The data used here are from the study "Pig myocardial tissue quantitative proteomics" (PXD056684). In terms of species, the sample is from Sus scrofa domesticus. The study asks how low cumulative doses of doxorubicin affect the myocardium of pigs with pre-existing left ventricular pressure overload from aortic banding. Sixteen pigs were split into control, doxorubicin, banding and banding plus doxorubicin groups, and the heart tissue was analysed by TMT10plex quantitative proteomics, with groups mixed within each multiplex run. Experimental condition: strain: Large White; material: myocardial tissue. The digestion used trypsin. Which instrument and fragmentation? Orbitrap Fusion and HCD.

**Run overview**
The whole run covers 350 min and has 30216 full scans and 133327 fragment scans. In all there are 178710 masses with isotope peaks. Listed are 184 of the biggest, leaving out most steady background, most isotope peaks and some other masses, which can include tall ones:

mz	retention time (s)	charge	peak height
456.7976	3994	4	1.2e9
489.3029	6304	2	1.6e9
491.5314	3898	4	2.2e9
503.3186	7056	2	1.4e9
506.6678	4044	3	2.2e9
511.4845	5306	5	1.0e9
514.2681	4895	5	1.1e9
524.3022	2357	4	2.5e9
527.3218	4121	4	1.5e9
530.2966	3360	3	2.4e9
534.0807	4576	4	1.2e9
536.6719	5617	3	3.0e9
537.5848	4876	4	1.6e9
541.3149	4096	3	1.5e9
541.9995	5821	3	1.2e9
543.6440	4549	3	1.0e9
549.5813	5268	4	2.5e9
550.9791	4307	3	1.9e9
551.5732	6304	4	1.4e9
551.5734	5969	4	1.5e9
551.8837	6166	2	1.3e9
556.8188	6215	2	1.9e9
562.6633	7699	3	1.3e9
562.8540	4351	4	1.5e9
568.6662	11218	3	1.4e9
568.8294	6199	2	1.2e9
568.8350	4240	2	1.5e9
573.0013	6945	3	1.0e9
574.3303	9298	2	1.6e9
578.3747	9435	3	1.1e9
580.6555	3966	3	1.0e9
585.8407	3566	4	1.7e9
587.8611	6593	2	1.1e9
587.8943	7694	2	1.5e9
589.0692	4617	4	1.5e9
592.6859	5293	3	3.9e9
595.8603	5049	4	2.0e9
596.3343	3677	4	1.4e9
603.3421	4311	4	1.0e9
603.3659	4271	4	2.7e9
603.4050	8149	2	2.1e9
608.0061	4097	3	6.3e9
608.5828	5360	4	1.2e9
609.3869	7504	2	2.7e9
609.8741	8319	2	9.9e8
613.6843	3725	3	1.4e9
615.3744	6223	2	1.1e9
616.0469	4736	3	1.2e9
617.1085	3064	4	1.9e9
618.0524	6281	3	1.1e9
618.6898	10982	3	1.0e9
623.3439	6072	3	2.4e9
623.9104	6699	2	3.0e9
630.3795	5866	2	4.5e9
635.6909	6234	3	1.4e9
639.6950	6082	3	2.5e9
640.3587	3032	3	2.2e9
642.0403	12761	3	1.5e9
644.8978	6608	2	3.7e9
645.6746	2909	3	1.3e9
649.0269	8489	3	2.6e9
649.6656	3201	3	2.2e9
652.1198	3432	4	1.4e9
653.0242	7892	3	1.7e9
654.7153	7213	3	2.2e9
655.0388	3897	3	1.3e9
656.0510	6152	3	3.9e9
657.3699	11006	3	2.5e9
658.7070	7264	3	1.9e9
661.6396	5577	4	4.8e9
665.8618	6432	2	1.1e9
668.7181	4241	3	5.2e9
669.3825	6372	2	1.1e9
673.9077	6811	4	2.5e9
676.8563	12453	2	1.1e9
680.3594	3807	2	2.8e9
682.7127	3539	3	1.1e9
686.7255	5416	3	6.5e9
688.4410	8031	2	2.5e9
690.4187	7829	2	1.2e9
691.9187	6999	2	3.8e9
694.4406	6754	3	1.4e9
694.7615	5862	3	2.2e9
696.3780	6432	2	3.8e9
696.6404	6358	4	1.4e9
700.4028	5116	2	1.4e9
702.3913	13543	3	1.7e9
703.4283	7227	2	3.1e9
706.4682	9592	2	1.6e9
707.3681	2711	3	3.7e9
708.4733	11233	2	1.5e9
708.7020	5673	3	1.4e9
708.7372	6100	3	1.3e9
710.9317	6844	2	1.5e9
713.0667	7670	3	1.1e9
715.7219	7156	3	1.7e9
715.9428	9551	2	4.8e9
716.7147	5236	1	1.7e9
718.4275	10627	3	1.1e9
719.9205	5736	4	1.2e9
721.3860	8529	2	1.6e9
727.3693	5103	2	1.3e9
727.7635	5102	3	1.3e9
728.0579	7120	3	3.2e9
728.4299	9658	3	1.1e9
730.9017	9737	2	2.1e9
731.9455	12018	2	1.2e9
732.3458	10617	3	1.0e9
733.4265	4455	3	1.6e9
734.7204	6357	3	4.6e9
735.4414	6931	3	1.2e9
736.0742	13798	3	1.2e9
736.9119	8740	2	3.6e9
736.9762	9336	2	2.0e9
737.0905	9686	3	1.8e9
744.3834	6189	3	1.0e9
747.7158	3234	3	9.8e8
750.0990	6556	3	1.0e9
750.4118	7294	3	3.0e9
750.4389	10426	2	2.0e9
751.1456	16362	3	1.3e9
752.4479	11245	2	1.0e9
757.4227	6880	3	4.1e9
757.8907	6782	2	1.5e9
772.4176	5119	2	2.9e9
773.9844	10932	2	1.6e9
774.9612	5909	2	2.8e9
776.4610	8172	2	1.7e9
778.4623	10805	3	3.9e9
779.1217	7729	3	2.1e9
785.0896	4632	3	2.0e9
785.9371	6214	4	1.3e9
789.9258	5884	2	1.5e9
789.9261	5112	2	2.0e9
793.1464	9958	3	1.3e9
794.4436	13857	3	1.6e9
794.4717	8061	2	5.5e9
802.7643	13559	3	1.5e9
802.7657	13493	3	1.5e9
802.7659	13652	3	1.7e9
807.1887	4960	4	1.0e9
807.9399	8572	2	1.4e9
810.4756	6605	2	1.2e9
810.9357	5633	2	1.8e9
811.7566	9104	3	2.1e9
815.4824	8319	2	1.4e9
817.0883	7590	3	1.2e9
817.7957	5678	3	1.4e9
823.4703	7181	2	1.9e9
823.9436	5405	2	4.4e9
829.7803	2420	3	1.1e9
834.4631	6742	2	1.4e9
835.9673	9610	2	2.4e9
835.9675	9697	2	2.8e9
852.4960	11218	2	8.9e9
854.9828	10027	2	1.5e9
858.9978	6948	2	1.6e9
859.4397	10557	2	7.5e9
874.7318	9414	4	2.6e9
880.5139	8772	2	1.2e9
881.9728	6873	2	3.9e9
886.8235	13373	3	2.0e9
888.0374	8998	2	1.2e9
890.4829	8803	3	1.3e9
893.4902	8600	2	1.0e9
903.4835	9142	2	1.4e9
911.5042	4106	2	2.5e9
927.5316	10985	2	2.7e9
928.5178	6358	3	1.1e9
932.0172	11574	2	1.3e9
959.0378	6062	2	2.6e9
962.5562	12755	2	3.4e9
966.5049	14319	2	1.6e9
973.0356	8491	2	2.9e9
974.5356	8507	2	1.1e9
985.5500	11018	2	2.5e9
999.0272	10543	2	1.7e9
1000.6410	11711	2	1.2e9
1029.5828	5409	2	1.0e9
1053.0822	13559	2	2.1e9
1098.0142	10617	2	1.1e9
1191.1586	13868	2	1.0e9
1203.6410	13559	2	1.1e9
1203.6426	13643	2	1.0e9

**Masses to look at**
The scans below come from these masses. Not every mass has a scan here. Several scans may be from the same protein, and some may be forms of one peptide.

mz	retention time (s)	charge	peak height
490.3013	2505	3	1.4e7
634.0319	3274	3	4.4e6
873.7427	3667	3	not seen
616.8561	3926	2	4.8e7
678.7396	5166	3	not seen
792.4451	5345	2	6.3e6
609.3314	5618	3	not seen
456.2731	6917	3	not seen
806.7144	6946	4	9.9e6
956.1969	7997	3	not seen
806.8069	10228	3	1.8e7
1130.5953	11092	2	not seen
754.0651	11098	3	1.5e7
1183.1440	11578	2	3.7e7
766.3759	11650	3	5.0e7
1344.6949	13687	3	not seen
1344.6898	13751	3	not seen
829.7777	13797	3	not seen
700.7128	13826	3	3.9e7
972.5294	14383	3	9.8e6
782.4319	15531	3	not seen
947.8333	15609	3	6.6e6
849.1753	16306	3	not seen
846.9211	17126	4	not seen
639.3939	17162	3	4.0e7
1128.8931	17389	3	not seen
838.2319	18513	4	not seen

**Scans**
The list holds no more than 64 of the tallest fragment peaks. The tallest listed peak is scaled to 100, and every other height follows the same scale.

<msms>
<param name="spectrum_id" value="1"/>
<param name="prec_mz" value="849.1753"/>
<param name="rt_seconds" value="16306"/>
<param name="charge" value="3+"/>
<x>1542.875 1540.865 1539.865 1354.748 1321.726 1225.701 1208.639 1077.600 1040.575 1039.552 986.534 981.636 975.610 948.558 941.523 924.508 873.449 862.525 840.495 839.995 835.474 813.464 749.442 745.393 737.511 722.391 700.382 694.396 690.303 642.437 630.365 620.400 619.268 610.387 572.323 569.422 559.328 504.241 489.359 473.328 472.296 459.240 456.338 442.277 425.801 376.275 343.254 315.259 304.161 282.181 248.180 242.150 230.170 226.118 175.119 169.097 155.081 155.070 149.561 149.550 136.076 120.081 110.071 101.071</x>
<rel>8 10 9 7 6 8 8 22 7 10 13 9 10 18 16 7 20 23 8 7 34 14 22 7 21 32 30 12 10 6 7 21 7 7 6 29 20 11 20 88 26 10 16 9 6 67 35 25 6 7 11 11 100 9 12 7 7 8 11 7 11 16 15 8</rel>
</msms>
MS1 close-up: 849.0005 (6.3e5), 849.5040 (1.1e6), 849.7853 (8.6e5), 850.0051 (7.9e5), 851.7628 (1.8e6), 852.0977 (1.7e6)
Peak assignments: 110.07: immonium H; 230.17: tag ion; 282.18: internal IPA; 315.26: a1+; 343.25: b1+; 376.28: y1+; 456.34: b2+; 473.33: y2+; 569.42: b3+; 610.39: y3+; 737.51: b5+; 981.64: b7+
Call: (tmt)-ILIPALMVTAENDLVLHPK(tmt)
Confidence: 0.90
From: Bifunctional epoxide hydrolase 2 (EPHX2, Q6Q2C2)
Apparently also in the isolation window: (tmt)-IESYIIEMLK(tmt) (2+, m/z 849.00): 472.30: b2+; 489.36: y2+; 559.33: b3+; 620.40: y3+; 722.39: b4+; 749.44: y4+; 835.47: b5+; 862.53: y5+; 948.56: b6+; 975.61: y6+; 1077.60: b7+; 1208.64: b8+; 1225.70: y8+; 1321.73: b9+; 1354.75: y9+

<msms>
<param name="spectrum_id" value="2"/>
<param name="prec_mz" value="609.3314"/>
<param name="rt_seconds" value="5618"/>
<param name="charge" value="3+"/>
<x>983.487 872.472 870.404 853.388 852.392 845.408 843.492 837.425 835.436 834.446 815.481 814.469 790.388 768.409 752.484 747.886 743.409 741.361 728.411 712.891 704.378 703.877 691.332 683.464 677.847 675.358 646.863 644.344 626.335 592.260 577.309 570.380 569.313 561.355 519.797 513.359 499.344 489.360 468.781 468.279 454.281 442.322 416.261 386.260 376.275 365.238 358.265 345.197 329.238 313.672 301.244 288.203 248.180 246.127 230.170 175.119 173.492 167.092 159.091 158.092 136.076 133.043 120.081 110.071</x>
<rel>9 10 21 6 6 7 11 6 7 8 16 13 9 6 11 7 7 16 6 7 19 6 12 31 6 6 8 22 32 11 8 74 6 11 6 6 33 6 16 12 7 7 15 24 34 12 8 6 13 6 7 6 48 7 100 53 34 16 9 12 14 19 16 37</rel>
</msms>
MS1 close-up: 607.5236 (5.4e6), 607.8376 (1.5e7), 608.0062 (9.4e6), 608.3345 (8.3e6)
Peak assignments: none
Call: no reliable match

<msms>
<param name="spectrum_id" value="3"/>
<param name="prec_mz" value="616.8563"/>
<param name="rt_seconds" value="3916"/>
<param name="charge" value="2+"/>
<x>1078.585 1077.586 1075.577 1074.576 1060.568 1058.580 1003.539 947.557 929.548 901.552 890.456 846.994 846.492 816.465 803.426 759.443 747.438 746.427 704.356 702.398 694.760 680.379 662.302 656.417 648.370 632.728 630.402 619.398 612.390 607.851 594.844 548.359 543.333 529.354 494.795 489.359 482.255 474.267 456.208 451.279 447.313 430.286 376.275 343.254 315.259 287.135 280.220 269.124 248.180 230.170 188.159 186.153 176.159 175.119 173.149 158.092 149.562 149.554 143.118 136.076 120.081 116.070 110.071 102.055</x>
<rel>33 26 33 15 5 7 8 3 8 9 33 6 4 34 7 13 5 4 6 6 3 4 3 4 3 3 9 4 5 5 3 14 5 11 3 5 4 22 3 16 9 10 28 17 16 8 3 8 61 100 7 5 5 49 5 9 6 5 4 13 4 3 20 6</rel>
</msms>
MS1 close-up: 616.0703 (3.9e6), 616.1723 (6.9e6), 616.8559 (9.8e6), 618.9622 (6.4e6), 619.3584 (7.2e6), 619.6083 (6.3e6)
Peak assignments: 102.06: immonium E; 158.09: y1-NH3+; 175.12: y1+; 230.17: tag ion; 287.14: y2-NH3+; 315.26: a1+; 343.25: b1+; 430.29: b2+; 474.27: y4+; 529.35: b3+; 607.85: precursor-H2O++; 612.39: b4-H2O+; 630.40: b4+; 704.36: y6+; 759.44: b5+; 803.43: y7+; 816.47: b6+; 890.46: y8+; 901.55: a7+; 929.55: b7+
Call: (tmt)-ISVTEGIER
Confidence: 0.99
From: Desmoplakin (A0A480EUM4)

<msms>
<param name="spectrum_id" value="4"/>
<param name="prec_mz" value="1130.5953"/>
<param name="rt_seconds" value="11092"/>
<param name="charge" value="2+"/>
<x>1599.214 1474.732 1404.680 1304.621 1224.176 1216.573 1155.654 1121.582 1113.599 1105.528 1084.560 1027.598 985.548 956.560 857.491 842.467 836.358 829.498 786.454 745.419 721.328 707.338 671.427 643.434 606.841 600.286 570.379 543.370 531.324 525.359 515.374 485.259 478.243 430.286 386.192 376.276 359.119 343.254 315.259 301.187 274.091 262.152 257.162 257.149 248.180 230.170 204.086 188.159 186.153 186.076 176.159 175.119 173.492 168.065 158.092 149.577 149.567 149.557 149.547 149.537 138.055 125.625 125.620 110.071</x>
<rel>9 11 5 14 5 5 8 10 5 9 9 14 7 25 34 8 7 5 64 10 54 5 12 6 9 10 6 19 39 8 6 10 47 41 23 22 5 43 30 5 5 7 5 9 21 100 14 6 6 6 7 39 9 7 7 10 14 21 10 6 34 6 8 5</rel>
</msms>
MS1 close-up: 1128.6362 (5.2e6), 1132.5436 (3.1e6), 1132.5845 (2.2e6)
Peak assignments: 158.09: y1-NH3+; 175.12: y1+; 230.17: tag ion; 315.26: a1+; 343.25: b1+; 359.12: internal DQD; 430.29: b2+; 478.24: y4+; 515.37: a3+; 525.36: b3-H2O+; 543.37: b3+; 643.43: a4+; 671.43: b4+; 721.33: y6+; 786.45: b5+; 829.50: a6+; 836.36: y7+; 857.49: b6+; 956.56: b7+; 1027.60: b8+; 1105.53: y10+; 1121.58: precursor-H2O++; 1155.65: b9+; 1304.62: y12+; 1474.73: y14+
Call: (tmt)-LSLQDAVAQGVIDQDMATR
Confidence: 0.99
From: Desmoplakin (A0A480EUM4)

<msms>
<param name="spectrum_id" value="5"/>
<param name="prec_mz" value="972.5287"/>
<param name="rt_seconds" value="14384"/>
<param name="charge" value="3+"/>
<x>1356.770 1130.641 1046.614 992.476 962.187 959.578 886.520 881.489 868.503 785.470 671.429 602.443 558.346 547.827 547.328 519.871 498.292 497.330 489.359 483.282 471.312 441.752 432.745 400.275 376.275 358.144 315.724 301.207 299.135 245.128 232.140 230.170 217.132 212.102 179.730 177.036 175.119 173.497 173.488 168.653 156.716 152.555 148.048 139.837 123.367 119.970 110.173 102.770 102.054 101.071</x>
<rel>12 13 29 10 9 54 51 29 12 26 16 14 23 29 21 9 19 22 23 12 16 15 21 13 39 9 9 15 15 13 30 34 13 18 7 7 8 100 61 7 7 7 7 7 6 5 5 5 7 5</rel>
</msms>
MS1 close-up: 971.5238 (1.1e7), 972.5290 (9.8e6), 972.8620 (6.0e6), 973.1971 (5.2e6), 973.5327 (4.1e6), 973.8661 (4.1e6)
Peak assignments: 102.05: immonium E; 230.17: tag ion; 299.14: internal PSN; 301.21: b1+; 358.14: internal PME; 376.28: y1+; 400.28: b2+; 471.31: b3+; 489.36: y2+; 558.35: b4+; 602.44: y3+; 671.43: b5+; 785.47: b6+; 868.50: b7-H2O+; 886.52: b7+; 959.58: y6+; 1046.61: y7+; 1130.64: b9+; 1356.77: y10+
Call: (tmt)-AVASLNTPFMPSNPNVSPMEIIK(tmt)
Confidence: 0.99
From: Bifunctional epoxide hydrolase 2 (EPHX2, Q6Q2C2)

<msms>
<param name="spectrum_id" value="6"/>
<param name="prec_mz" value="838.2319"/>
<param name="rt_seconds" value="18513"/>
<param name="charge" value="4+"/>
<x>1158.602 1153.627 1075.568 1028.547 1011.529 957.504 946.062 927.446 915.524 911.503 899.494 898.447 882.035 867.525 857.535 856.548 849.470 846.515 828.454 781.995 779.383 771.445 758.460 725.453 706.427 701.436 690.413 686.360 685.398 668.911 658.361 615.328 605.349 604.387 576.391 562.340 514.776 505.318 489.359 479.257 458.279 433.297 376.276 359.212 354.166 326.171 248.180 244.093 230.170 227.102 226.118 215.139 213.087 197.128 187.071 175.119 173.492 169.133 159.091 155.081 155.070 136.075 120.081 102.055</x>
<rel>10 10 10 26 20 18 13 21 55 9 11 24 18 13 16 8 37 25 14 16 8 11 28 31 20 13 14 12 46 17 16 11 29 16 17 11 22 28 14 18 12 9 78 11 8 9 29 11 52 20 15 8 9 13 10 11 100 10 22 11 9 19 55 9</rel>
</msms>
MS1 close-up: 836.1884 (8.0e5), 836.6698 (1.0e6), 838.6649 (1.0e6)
Peak assignments: 102.06: immonium E; 120.08: immonium F; 175.12: y1+; 230.17: tag ion; 433.30: b6++; 604.39: b10++; 668.91: b11++; 685.40: y6+; 686.36: y13-NH3++; 725.45: b12++; 782.00: b13++; 846.52: b14++; 882.04: b15++; 899.49: y8+; 946.06: b16++
Call: (tmt)-IGLVRPGTALELLEAQAATGFIVDPVSNLR
Confidence: 0.90
From: Desmoplakin (A0A480EUM4)
Apparently also in the isolation window: (tmt)-EVFPFPEVSQDELNEINQFVGPVEK(tmt) (4+, m/z 837.94): 376.28: y1+; 458.28: b2+; 505.32: y2+; 605.35: b3+; 701.44: y4+; 758.46: y5+; 849.47: b5+; 1075.57: b7+

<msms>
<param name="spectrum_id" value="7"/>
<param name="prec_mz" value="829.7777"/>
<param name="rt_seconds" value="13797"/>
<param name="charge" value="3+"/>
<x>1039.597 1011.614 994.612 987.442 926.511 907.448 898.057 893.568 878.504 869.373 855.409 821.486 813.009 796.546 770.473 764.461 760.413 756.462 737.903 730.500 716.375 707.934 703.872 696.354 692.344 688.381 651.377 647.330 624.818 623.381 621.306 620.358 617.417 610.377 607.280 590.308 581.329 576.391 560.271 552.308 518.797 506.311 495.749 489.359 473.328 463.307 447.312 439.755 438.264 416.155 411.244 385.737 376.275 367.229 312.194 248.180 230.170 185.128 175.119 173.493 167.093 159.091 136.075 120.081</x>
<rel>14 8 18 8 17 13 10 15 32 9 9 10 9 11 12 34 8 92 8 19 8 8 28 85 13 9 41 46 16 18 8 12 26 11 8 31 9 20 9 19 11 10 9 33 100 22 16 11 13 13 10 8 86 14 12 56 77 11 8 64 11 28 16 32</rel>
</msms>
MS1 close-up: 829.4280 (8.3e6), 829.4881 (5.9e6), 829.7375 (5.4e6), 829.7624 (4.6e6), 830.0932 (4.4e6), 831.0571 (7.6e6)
Peak assignments: 120.08: immonium F; 136.08: immonium Y; 230.17: tag ion; 376.28: y1+; 489.36: y2+; 581.33: b3+; 617.42: y3+; 696.35: b4+; 730.50: y4+; 893.57: y5+; 907.45: b6+; 994.61: y6+
Call: (tmt)-GFFDPNTEENLTYLQLK(tmt)
Confidence: 0.99
From: Desmoplakin (A0A480EUM4)
Apparently also in the isolation window: (tmt)-DEFAYC(cam)LGC(cam)FC(cam)DLYAK(tmt) (3+, m/z 830.72): 447.31: y2+; 610.38: y3+; 621.31: b3+; 692.34: b4+; 855.41: b5+

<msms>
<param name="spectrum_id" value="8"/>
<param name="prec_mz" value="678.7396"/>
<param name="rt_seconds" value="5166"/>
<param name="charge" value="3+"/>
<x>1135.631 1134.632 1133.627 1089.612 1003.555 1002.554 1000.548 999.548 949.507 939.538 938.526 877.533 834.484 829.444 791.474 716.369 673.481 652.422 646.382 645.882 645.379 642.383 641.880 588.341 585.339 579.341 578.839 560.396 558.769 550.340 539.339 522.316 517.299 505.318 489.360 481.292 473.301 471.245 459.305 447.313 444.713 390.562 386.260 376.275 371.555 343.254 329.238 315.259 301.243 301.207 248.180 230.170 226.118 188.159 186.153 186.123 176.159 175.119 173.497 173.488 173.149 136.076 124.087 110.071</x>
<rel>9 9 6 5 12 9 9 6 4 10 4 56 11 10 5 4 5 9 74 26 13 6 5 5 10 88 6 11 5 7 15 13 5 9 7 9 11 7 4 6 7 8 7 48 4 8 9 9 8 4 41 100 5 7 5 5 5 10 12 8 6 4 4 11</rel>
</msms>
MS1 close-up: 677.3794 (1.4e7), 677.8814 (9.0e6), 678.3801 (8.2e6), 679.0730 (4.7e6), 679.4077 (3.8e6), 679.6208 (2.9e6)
Peak assignments: 136.08: immonium Y; 230.17: tag ion; 301.24: a1+; 329.24: b1+; 376.28: y1+; 386.26: b2+; 473.30: b5++; 517.30: b3+; 522.32: y2-NH3+; 539.34: y2+; 579.34: b7++; 588.34: b4+; 652.42: y3+; 877.53: y5+; 1089.61: y7+
Call: (tmt)-VGMAK(tmt)PDPQIYK(tmt)
Confidence: 0.99
From: Bifunctional epoxide hydrolase 2 (EPHX2, Q6Q2C2)

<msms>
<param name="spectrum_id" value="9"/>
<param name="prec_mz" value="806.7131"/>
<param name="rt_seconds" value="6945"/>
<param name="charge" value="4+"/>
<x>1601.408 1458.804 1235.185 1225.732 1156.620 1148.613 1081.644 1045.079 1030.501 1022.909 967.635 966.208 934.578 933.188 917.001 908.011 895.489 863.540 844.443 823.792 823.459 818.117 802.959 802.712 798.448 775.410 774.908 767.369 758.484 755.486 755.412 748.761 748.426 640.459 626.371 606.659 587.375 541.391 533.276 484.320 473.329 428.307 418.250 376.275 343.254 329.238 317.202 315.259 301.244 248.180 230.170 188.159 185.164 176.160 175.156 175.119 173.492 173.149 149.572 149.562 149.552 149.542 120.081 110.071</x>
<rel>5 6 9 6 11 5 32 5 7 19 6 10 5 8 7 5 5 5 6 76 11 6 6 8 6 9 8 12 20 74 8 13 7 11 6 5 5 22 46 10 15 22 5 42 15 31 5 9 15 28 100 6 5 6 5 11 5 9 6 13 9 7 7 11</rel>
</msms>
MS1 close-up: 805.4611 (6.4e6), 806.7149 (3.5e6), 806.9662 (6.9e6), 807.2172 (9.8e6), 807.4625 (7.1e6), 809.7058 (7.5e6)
Peak assignments: 230.17: tag ion; 301.24: a1+; 329.24: b1+; 376.28: y1+; 428.31: b2+; 484.32: y4++; 541.39: b3+; 640.46: b4+; 748.43: y13+++; 748.76: y13+++ isotope; 755.49: b5+; 823.79: y15+++; 967.64: y4+; 1235.19: y15++
Call: (tmt)-VVIVDPETNK(tmt)EMSVQEAYK(tmt)K(tmt)
Confidence: 0.90
From: Desmoplakin (A0A480EUM4)

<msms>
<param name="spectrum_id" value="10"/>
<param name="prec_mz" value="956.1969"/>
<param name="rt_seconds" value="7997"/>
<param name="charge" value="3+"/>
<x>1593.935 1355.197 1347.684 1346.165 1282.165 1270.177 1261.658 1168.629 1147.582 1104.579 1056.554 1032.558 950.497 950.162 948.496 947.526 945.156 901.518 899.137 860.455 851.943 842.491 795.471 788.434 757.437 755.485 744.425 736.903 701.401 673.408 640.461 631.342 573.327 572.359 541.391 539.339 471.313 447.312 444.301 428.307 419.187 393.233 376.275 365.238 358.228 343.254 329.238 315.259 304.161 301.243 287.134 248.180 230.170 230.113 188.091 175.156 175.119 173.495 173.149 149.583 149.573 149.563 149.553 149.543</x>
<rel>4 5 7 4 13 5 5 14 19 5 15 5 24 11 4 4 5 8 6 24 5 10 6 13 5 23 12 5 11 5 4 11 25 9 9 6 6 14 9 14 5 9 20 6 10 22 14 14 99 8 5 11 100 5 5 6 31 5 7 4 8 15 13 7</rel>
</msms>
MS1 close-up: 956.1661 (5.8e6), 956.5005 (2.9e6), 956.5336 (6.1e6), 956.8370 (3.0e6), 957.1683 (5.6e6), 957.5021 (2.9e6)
Compared with scan 9, the neutral mass is about 357.25 Da lighter. Shared peaks include that scan's b1+, b2+, b3+, b4+, b5+ and y1+. Moved by the same mass, divided by the ion's charge: that scan's y15++ to 1056.55 (y14++ here).
Peak assignments: 230.17: tag ion; 301.24: a1+; 329.24: b1+; 376.28: y1+; 428.31: b2+; 539.34: y2+; 541.39: b3+; 640.46: b4+; 755.49: b5+; 1056.55: y14++
Call: (tmt)-VVIVDPETNK(tmt)EMSVQEAYK(tmt)
Confidence: 0.90
From: Desmoplakin (A0A480EUM4)

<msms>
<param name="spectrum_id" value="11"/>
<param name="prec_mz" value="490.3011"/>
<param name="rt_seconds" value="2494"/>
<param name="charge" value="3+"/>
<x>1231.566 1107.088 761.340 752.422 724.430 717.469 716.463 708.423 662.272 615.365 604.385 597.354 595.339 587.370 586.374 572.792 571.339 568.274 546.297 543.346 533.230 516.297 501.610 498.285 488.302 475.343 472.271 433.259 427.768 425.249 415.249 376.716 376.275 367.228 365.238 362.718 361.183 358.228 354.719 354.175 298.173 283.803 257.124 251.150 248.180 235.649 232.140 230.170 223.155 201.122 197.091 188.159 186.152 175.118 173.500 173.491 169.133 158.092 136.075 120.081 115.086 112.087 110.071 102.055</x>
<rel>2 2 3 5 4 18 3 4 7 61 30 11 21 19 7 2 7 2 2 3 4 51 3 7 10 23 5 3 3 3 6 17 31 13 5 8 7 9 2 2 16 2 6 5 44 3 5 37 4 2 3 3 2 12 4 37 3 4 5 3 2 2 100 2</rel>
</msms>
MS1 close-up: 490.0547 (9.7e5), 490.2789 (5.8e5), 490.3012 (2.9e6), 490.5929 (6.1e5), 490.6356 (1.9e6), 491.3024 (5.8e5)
Peak assignments: 102.06: immonium E; 110.07: immonium H; 201.12: internal TV; 223.16: internal HL-CO; 230.17: tag ion; 251.15: internal HL; 358.23: b1+; 376.28: y1+; 376.72: b5++; 415.25: b2+; 427.77: y5++; 433.26: b6++; 475.34: y2+; 488.30: a3+; 498.29: b3-H2O+; 516.30: b3+; 586.37: y3-H2O+; 587.37: a4+; 597.35: b4-H2O+; 604.39: y3+; 615.37: b4+; 717.47: y4+; 724.43: a5+; 752.42: b5+
Call: (tmt)-QGTVHLEVK(tmt)
Confidence: 0.99
From: Mitochondrial import inner membrane translocase subunit Tim21 (TIMM21, A0A287BDA0)
Apparently also in the isolation window: (tmt)-HIDLVEGDEGR (3+, m/z 490.26): 175.12: y1+; 232.14: y2+; 361.18: y3+; 533.23: y5+; 595.34: b3+; 662.27: y6+; 708.42: b4+; 761.34: y7+

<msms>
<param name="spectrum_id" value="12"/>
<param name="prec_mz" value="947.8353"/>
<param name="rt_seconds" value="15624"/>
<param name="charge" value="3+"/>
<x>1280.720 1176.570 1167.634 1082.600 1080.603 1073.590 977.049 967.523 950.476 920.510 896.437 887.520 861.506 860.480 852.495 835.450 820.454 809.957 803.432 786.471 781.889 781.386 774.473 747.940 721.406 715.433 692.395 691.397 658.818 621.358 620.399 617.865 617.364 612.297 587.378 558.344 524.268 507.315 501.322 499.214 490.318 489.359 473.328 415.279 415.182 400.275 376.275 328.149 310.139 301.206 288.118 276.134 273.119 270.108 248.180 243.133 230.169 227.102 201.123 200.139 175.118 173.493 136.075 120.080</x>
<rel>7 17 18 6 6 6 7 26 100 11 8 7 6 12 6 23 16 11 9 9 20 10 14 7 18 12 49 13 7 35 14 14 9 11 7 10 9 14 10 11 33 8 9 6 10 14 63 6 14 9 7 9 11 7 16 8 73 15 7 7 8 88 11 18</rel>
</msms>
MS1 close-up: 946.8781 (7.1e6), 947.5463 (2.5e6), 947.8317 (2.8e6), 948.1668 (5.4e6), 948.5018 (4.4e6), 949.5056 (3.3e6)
Peak assignments: 120.08: immonium F; 136.08: immonium Y; 201.12: internal VT; 227.10: internal PE; 230.17: tag ion; 270.11: internal ETG-H2O; 273.12: internal TGN; 276.13: internal FQ; 288.12: internal ETG; 301.21: b1+; 310.14: internal PET-H2O; 328.15: internal PET; 376.28: y1+; 400.28: b2+; 473.33: a3+; 490.32: y2+; 499.21: internal PETGN; 501.32: b3+; 558.34: b4+; 612.30: internal PETGNI; 621.36: y3+; 692.40: y4+; 721.41: b5+; 803.43: y5-NH3+; 820.45: y5+; 835.45: b6+; 950.48: b7+; 967.52: y6+; 1080.60: y7+; 1167.63: y8+; 1176.57: b9+; 1280.72: y9+
Call: (tmt)-AVTGYNDPETGNIISLFQAMNK(tmt)
Confidence: 0.99
From: Desmoplakin (A0A480EUM4)

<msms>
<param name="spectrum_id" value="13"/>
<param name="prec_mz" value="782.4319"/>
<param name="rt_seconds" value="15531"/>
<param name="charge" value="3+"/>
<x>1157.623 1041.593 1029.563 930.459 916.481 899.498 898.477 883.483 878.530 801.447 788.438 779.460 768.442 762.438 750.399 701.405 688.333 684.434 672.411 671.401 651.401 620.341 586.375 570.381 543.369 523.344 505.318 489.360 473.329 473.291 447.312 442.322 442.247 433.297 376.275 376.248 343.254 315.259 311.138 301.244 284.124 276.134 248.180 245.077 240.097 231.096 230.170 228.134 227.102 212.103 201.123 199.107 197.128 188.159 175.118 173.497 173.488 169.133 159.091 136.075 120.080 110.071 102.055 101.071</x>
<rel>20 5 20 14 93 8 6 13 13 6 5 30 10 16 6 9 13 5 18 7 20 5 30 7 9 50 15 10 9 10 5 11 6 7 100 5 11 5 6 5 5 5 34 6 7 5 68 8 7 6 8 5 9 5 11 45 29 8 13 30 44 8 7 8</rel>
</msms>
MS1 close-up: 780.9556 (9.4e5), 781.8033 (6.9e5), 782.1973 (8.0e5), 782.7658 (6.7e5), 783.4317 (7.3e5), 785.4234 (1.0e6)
Peak assignments: 101.07: immonium Q; 102.06: immonium E; 120.08: immonium F; 136.08: immonium Y; 201.12: internal VT; 228.13: internal VQ; 230.17: tag ion; 231.10: internal TE; 245.08: internal ED; 276.13: internal QF; 311.14: internal FY; 315.26: a1+; 343.25: b1+; 376.28: y1+; 442.32: b2+; 523.34: y2+; 543.37: b3+; 651.40: y3+; 672.41: b4+; 762.44: y4-NH3+; 779.46: y4+; 801.45: b5+; 878.53: y5+; 898.48: b6-H2O+; 916.48: b6+; 1029.56: b7+; 1041.59: y6+; 1157.62: b8+
Call: (tmt)-LVTEEDIQFYVQQFK(tmt)
Confidence: 0.99
From: Bifunctional epoxide hydrolase 2 (EPHX2, Q6Q2C2)

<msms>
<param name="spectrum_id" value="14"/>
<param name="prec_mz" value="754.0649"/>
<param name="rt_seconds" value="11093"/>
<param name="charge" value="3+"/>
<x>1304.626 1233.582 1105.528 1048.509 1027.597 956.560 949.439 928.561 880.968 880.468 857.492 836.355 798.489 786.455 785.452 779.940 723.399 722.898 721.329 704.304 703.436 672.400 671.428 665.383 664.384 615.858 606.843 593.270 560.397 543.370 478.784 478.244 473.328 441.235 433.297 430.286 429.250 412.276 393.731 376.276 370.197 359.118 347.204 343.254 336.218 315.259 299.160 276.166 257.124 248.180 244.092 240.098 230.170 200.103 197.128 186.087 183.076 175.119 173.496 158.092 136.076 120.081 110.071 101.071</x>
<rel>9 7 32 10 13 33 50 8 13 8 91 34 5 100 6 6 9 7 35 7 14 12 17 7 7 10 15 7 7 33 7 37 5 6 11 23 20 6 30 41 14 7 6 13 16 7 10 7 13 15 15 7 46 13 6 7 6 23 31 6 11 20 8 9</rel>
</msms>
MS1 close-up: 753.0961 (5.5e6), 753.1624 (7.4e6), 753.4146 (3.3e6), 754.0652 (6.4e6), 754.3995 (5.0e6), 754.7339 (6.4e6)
Same neutral mass as scan 4, in a different charge state and at about the same time. The peaks in common include that scan's b7+, b8+, y1+, y4+, y6+, y7+, y10+ and y12+.
Peak assignments: 101.07: immonium Q; 158.09: y1-NH3+; 175.12: y1+; 186.09: internal QG; 200.10: internal AQ; 230.17: tag ion; 244.09: internal QD; 257.12: internal AQG; 276.17: y2+; 315.26: a1+; 343.25: b1+; 347.20: y3+; 359.12: internal DQD; 412.28: b2-H2O+; 430.29: b2+; 478.24: y4+; 543.37: b3+; 593.27: y5+; 671.43: b4+; 704.30: y6-NH3+; 721.33: y6+; 786.46: b5+; 836.36: y7+; 857.49: b6+; 928.56: a7+; 949.44: y8+; 956.56: b7+; 1027.60: b8+; 1048.51: y9+; 1105.53: y10+; 1233.58: y11+; 1304.63: y12+
Call: (tmt)-LSLQDAVAQGVIDQDMATR
Confidence: 0.99
From: Desmoplakin (A0A480EUM4)

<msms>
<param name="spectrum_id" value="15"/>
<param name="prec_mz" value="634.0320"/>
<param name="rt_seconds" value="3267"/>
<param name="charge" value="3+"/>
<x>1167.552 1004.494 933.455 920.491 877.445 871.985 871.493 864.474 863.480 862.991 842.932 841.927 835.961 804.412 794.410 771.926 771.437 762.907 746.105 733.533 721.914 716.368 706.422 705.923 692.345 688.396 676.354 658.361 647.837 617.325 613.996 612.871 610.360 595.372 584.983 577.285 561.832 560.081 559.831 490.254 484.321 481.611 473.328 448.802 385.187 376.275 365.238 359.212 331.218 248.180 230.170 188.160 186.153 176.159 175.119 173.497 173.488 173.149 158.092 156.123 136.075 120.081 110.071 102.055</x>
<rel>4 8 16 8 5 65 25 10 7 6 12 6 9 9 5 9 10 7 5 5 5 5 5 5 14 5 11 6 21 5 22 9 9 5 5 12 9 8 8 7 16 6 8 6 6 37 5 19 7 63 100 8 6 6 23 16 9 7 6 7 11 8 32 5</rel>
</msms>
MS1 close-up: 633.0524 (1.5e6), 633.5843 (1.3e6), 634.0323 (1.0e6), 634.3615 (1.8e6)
Peak assignments: 102.06: immonium E; 136.08: immonium Y; 230.17: tag ion; 331.22: a1+; 359.21: b1+; 376.28: y1+; 448.80: y3++; 484.32: y4++; 490.25: b2+; 577.29: b3+; 612.87: y6++; 676.35: b4+; 705.92: y8++; 706.42: y8++ isotope; 733.53: y2+; 762.91: b9++; 771.44: y9++; 804.41: b5+; 933.46: b6+; 1004.49: b7+; 1167.55: b8+
Call: (tmt)-EMSVQEAYK(tmt)K(tmt)
Confidence: 0.99
From: Desmoplakin (A0A480EUM4)

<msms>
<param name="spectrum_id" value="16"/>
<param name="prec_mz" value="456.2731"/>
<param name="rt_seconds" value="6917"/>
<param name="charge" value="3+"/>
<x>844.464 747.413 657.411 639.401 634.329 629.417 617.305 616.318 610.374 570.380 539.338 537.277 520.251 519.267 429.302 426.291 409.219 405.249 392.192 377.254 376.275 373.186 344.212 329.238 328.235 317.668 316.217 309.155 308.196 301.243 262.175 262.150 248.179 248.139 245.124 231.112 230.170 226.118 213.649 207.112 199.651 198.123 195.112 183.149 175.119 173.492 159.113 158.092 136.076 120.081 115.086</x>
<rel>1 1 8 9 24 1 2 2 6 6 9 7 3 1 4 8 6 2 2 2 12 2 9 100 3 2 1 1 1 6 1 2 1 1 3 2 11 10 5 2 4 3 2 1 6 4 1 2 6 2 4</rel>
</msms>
Peak assignments: 120.08: immonium F; 158.09: y1-NH3+; 175.12: y1+; 195.11: internal PP; 198.12: internal PQ-CO; 226.12: internal PQ; 230.17: tag ion; 245.12: y2-NH3+; 262.15: y2+; 301.24: a1+; 308.20: internal PPL; 309.16: y5-NH3++; 317.67: y5++; 329.24: b1+; 373.19: internal PQF; 392.19: y3-NH3+; 405.25: internal PPPL; 409.22: y3+; 426.29: b2+; 519.27: y4-H2O+; 520.25: y4-NH3+; 537.28: y4+; 616.32: y5-H2O+; 617.31: y5-NH3+; 634.33: y5+; 747.41: y6+; 844.46: y7+
Call: (tmt)-VPPPLPQFSR
Confidence: 0.99
From: Creatine kinase S-type, mitochondrial (CKMT2, F6PU58)

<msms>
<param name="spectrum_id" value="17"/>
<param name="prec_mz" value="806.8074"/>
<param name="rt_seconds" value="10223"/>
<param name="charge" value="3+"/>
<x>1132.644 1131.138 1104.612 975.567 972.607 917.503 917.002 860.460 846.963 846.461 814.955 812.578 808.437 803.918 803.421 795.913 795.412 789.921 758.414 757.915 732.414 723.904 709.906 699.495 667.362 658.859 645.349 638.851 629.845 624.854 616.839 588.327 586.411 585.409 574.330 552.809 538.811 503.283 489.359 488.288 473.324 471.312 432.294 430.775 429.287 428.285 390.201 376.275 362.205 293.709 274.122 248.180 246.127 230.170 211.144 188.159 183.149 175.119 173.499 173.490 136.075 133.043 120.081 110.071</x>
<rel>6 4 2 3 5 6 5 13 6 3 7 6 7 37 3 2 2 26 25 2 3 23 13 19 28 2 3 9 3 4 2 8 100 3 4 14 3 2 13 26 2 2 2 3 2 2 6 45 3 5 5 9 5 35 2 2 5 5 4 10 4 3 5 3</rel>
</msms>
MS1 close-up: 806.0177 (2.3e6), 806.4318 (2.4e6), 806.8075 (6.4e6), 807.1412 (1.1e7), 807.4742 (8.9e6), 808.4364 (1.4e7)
Peak assignments: 133.04: immonium C(cam); 183.15: internal LP-CO; 211.14: internal LP; 230.17: tag ion; 246.13: internal LC(cam)-CO; 274.12: internal LC(cam); 293.71: y3++; 362.21: a1+; 376.28: y1+; 390.20: b1+; 430.78: b3++; 488.29: b4++; 489.36: y2+; 503.28: b2+; 552.81: b5++; 586.41: y3+; 588.33: b6++; 629.85: b7-H2O++; 638.85: b7++; 667.36: b8++; 699.50: y4+; 723.90: b9++; 795.41: b10-NH3++; 795.91: b10-NH3++ isotope; 803.92: b10++; 812.58: y5+; 860.46: b11++; 917.00: b12++; 917.50: b12++ isotope; 972.61: y6+; 975.57: b4+; 1104.61: b5+
Call: (tmt)-C(cam)IK(tmt)DEATGLC(cam)LLPLK(tmt)
Confidence: 0.99
From: Desmoplakin (A0A480EUM4)

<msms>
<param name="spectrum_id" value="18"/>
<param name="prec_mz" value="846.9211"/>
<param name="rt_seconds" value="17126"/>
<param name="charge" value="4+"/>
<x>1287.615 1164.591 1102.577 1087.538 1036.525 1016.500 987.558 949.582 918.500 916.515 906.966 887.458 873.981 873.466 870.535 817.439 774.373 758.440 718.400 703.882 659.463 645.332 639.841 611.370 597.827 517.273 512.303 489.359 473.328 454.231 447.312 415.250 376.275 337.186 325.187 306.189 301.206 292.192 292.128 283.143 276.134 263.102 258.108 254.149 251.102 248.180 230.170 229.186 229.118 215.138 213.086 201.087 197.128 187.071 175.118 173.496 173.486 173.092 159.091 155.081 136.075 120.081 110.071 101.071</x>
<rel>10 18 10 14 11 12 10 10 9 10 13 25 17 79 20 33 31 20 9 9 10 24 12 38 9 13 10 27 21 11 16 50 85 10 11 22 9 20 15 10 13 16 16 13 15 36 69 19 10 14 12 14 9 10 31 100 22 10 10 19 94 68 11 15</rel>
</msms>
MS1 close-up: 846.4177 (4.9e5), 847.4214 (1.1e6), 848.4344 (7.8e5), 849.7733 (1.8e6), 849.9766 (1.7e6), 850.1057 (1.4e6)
Peak assignments: 101.07: immonium Q; 120.08: immonium F; 136.08: immonium Y; 175.12: y1+; 230.17: tag ion; 254.15: internal PGV; 301.21: b1+; 325.19: internal PGVA; 415.25: b2+; 454.23: internal PGVAE; 512.30: b3+; 517.27: y4+; 611.37: b4+; 645.33: y5+; 758.44: b5+; 774.37: y6+; 873.47: b6+; 887.46: y7+; 1016.50: y8+; 1036.53: b7+; 1087.54: y9+; 1164.59: b8+; 1287.62: y11+
Call: (tmt)-ANPVFDYQLYFQEPGVAEAELEQNLDR
Confidence: 0.99
From: Bifunctional epoxide hydrolase 2 (EPHX2, Q6Q2C2)

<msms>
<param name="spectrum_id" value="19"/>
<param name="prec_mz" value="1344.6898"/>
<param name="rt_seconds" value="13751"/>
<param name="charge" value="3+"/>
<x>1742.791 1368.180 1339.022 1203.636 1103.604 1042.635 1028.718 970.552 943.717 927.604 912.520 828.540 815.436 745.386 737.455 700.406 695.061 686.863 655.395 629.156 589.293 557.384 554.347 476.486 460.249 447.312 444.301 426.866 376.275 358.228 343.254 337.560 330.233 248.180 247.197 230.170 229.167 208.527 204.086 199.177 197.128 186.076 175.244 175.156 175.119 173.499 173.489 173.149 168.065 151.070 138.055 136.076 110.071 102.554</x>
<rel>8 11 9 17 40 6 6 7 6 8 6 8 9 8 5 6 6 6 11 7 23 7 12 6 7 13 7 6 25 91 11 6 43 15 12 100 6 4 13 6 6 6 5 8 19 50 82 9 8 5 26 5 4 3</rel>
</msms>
Peak assignments: 136.08: immonium Y; 175.12: y1+; 230.17: tag ion; 330.23: a1+; 358.23: b1+; 460.25: y4+; 554.35: b3+; 589.29: y5+; 655.40: b4+; 912.52: b15++; 970.55: b7+; 1339.02: precursor-NH3+++; 1368.18: y25++
Call: (tmt)-QPVTVSELVDSGILRPSTVNELESGQISYDEVGER
Confidence: 0.90
From: Desmoplakin (A0A480EUM4)

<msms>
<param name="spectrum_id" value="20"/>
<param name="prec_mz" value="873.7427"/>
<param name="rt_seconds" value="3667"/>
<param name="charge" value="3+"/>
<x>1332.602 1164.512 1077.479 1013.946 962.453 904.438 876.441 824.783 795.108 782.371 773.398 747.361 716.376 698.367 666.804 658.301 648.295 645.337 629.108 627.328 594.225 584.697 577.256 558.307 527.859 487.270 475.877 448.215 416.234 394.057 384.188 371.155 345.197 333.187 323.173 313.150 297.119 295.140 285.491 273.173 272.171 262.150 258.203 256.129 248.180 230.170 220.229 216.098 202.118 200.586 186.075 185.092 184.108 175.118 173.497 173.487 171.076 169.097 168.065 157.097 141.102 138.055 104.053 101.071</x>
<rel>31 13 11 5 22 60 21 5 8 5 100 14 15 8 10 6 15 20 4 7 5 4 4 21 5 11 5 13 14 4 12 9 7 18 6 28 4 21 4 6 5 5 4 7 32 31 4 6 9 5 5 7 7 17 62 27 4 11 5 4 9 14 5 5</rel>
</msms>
Peak assignments: 101.07: immonium Q; 104.05: immonium M; 141.10: internal AP-CO; 157.10: internal PS-CO; 169.10: internal AP; 175.12: y1+; 185.09: internal PS; 216.10: y4-NH3++; 230.17: tag ion; 256.13: internal PAS; 262.15: y2+; 295.14: internal PSQ-H2O; 313.15: internal PSQ; 333.19: y3+; 345.20: b1+; 371.16: internal PASD; 384.19: internal PSQA; 416.23: b2+; 448.22: y4+; 487.27: b3+; 558.31: b4+; 577.26: y5+; 627.33: b5-H2O+; 645.34: b5+; 648.30: y6+; 666.80: y13++; 698.37: b6-H2O+; 716.38: b6+; 747.36: y7+; 773.40: b7+; 876.44: a8+; 904.44: b8+; 962.45: y9+; 1077.48: y10+; 1164.51: y11+; 1332.60: y13+
Call: (tmt)-DAAASAGMPSQAPASDSQVAEDASR
Confidence: 0.99
From: Sulfhydryl oxidase (A0A8D1X2N3)

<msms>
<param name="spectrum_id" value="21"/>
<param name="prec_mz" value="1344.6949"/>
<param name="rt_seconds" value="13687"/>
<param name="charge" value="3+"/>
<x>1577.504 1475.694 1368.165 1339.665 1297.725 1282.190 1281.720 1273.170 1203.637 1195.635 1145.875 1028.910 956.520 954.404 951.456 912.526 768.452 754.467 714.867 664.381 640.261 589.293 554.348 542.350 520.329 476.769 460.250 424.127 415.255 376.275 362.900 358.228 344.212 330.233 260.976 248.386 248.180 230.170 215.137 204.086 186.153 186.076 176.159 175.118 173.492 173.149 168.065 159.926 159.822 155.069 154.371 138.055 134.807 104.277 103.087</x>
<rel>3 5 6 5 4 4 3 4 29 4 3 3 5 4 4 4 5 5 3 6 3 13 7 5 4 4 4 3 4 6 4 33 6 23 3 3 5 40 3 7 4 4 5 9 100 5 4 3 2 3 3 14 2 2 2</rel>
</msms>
The same precursor as scan 19. The peaks in common include scan 19's b1+, b3+, b15++, y1+, y4+, y5+ and y25++.
Peak assignments: 175.12: y1+; 230.17: tag ion; 330.23: a1+; 358.23: b1+; 460.25: y4+; 554.35: b3+; 589.29: y5+; 754.47: b5+; 912.53: b15++; 954.40: y8+; 1297.73: b10+; 1368.17: y25++
Call: (tmt)-QPVTVSELVDSGILRPSTVNELESGQISYDEVGER
Confidence: 0.90
From: Desmoplakin (A0A480EUM4)

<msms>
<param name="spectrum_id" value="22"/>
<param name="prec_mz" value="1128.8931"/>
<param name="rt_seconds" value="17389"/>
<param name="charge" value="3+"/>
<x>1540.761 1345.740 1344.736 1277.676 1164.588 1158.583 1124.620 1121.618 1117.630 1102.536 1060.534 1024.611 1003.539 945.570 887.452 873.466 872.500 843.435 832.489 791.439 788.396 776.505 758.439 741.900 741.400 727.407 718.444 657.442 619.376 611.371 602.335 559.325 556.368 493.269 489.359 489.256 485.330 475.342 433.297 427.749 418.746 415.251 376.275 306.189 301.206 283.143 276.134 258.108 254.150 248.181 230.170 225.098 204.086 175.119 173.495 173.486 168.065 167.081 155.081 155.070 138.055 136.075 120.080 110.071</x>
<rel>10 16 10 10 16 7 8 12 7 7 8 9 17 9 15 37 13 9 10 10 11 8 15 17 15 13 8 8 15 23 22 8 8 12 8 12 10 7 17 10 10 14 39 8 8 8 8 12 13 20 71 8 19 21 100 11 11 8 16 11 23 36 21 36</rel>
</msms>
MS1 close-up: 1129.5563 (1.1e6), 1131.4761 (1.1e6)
Same neutral mass as scan 18, at another charge, but 4 min later. Shared peaks include that scan's b1+, b2+, b4+, b5+, b6+, b8+, y1+ and y7+.
Peak assignments: 120.08: immonium F; 136.08: immonium Y; 175.12: y1+; 230.17: tag ion; 254.15: internal PGV; 301.21: b1+; 415.25: b2+; 611.37: b4+; 758.44: b5+; 873.47: b6+; 887.45: y7+; 1102.54: y19-NH3++; 1164.59: b8+; 1277.68: b9+; 1540.76: y14+
Call: (tmt)-ANPVFDYQLYFQEPGVAEAELEQNLDR
Confidence: 0.90
From: Bifunctional epoxide hydrolase 2 (EPHX2, Q6Q2C2)

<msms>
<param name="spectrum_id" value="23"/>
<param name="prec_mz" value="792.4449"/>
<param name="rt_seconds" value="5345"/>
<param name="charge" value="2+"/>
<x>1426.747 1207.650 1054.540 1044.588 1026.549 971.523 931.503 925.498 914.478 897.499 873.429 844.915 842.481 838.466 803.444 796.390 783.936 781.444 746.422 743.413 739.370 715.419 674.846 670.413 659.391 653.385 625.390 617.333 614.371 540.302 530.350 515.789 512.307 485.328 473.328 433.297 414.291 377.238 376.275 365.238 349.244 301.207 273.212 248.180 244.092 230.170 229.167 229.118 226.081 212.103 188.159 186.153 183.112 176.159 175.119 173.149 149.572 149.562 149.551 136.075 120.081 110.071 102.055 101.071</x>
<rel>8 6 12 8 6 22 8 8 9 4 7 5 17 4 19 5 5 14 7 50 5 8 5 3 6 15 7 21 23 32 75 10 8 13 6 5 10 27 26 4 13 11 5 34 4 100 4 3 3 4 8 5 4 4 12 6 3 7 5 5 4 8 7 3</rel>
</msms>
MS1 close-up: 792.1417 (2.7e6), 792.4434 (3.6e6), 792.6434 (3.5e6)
Peak assignments: 101.07: immonium Q; 102.06: immonium E; 120.08: immonium F; 136.08: immonium Y; 230.17: tag ion; 349.24: a1+; 376.28: y1+; 377.24: b1+; 433.30: y2+; 512.31: a2+; 530.35: y3+; 540.30: b2+; 625.39: a3+; 653.39: b3+; 659.39: y4+; 746.42: y5+; 781.44: b4+; 783.94: precursor-NH3++; 803.44: y6+; 838.47: b5+; 897.50: a6+; 914.48: y7-NH3+; 925.50: b6+; 931.50: y7+; 1026.55: a7+; 1044.59: y8+; 1054.54: b7+; 1207.65: y9+
Call: (tmt)-FYIQGSEPGK(tmt)
Confidence: 0.99
From: Mitochondrial import inner membrane translocase subunit Tim21 (TIMM21, A0A287BDA0)

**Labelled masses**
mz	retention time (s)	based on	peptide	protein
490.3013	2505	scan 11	(tmt)-QGTVHLEVK(tmt)	TIMM21
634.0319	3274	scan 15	(tmt)-EMSVQEAYK(tmt)K(tmt)	Desmoplakin (A0A480EUM4)
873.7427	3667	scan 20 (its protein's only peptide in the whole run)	(tmt)-DAAASAGMPSQAPASDSQVAEDASR	Sulfhydryl oxidase (A0A8D1X2N3) (rests on one peptide)
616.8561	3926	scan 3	(tmt)-ISVTEGIER	Desmoplakin (A0A480EUM4)
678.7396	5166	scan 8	(tmt)-VGMAK(tmt)PDPQIYK(tmt)	EPHX2
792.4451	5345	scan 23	(tmt)-FYIQGSEPGK(tmt)	TIMM21
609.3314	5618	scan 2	unknown	-
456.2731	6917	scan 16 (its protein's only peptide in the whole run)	(tmt)-VPPPLPQFSR	CKMT2 (rests on one peptide)
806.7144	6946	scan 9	(tmt)-VVIVDPETNK(tmt)EMSVQEAYK(tmt)K(tmt)	Desmoplakin (A0A480EUM4)
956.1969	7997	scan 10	(tmt)-VVIVDPETNK(tmt)EMSVQEAYK(tmt)	Desmoplakin (A0A480EUM4)
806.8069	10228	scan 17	(tmt)-C(cam)IK(tmt)DEATGLC(cam)LLPLK(tmt)	Desmoplakin (A0A480EUM4)
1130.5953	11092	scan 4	(tmt)-LSLQDAVAQGVIDQDMATR	Desmoplakin (A0A480EUM4)
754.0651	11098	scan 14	(tmt)-LSLQDAVAQGVIDQDMATR	Desmoplakin (A0A480EUM4)
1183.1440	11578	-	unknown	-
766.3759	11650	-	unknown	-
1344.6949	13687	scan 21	(tmt)-QPVTVSELVDSGILRPSTVNELESGQISYDEVGER	Desmoplakin (A0A480EUM4)
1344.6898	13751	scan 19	(tmt)-QPVTVSELVDSGILRPSTVNELESGQISYDEVGER	Desmoplakin (A0A480EUM4)
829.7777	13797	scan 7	(tmt)-GFFDPNTEENLTYLQLK(tmt)	Desmoplakin (A0A480EUM4)
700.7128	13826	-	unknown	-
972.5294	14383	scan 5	(tmt)-AVASLNTPFMPSNPNVSPMEIIK(tmt)	EPHX2
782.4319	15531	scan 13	(tmt)-LVTEEDIQFYVQQFK(tmt)	EPHX2
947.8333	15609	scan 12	(tmt)-AVTGYNDPETGNIISLFQAMNK(tmt)	Desmoplakin (A0A480EUM4)
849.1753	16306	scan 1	(tmt)-ILIPALMVTAENDLVLHPK(tmt)	EPHX2
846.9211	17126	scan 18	(tmt)-ANPVFDYQLYFQEPGVAEAELEQNLDR	EPHX2
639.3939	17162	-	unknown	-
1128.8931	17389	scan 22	(tmt)-ANPVFDYQLYFQEPGVAEAELEQNLDR	EPHX2
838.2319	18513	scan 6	(tmt)-IGLVRPGTALELLEAQAATGFIVDPVSNLR	Desmoplakin (A0A480EUM4)

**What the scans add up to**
- Scans 1, 5, 8, 13, 18 and 22: 5 peptides of Bifunctional epoxide hydrolase 2 (EPHX2, Q6Q2C2). These scans cover residues 156-167, 354-403, 441-455 and 484-502 of its 555 residues.
- Scans 3, 4, 6, 7, 9, 10, 12, 14, 15, 17, 19 and 21: 10 peptides of Desmoplakin (A0A480EUM4). These scans cover residues 2224-2258, 2289-2318, 2344-2365, 2423-2439, 2442-2456, 2475-2494, 2645-2653 and 2683-2701 of its 2885 residues.
- Scans 11 and 23: 2 peptides of Mitochondrial import inner membrane translocase subunit Tim21 (TIMM21, A0A287BDA0). These scans cover residues 194-212 of its 243 residues.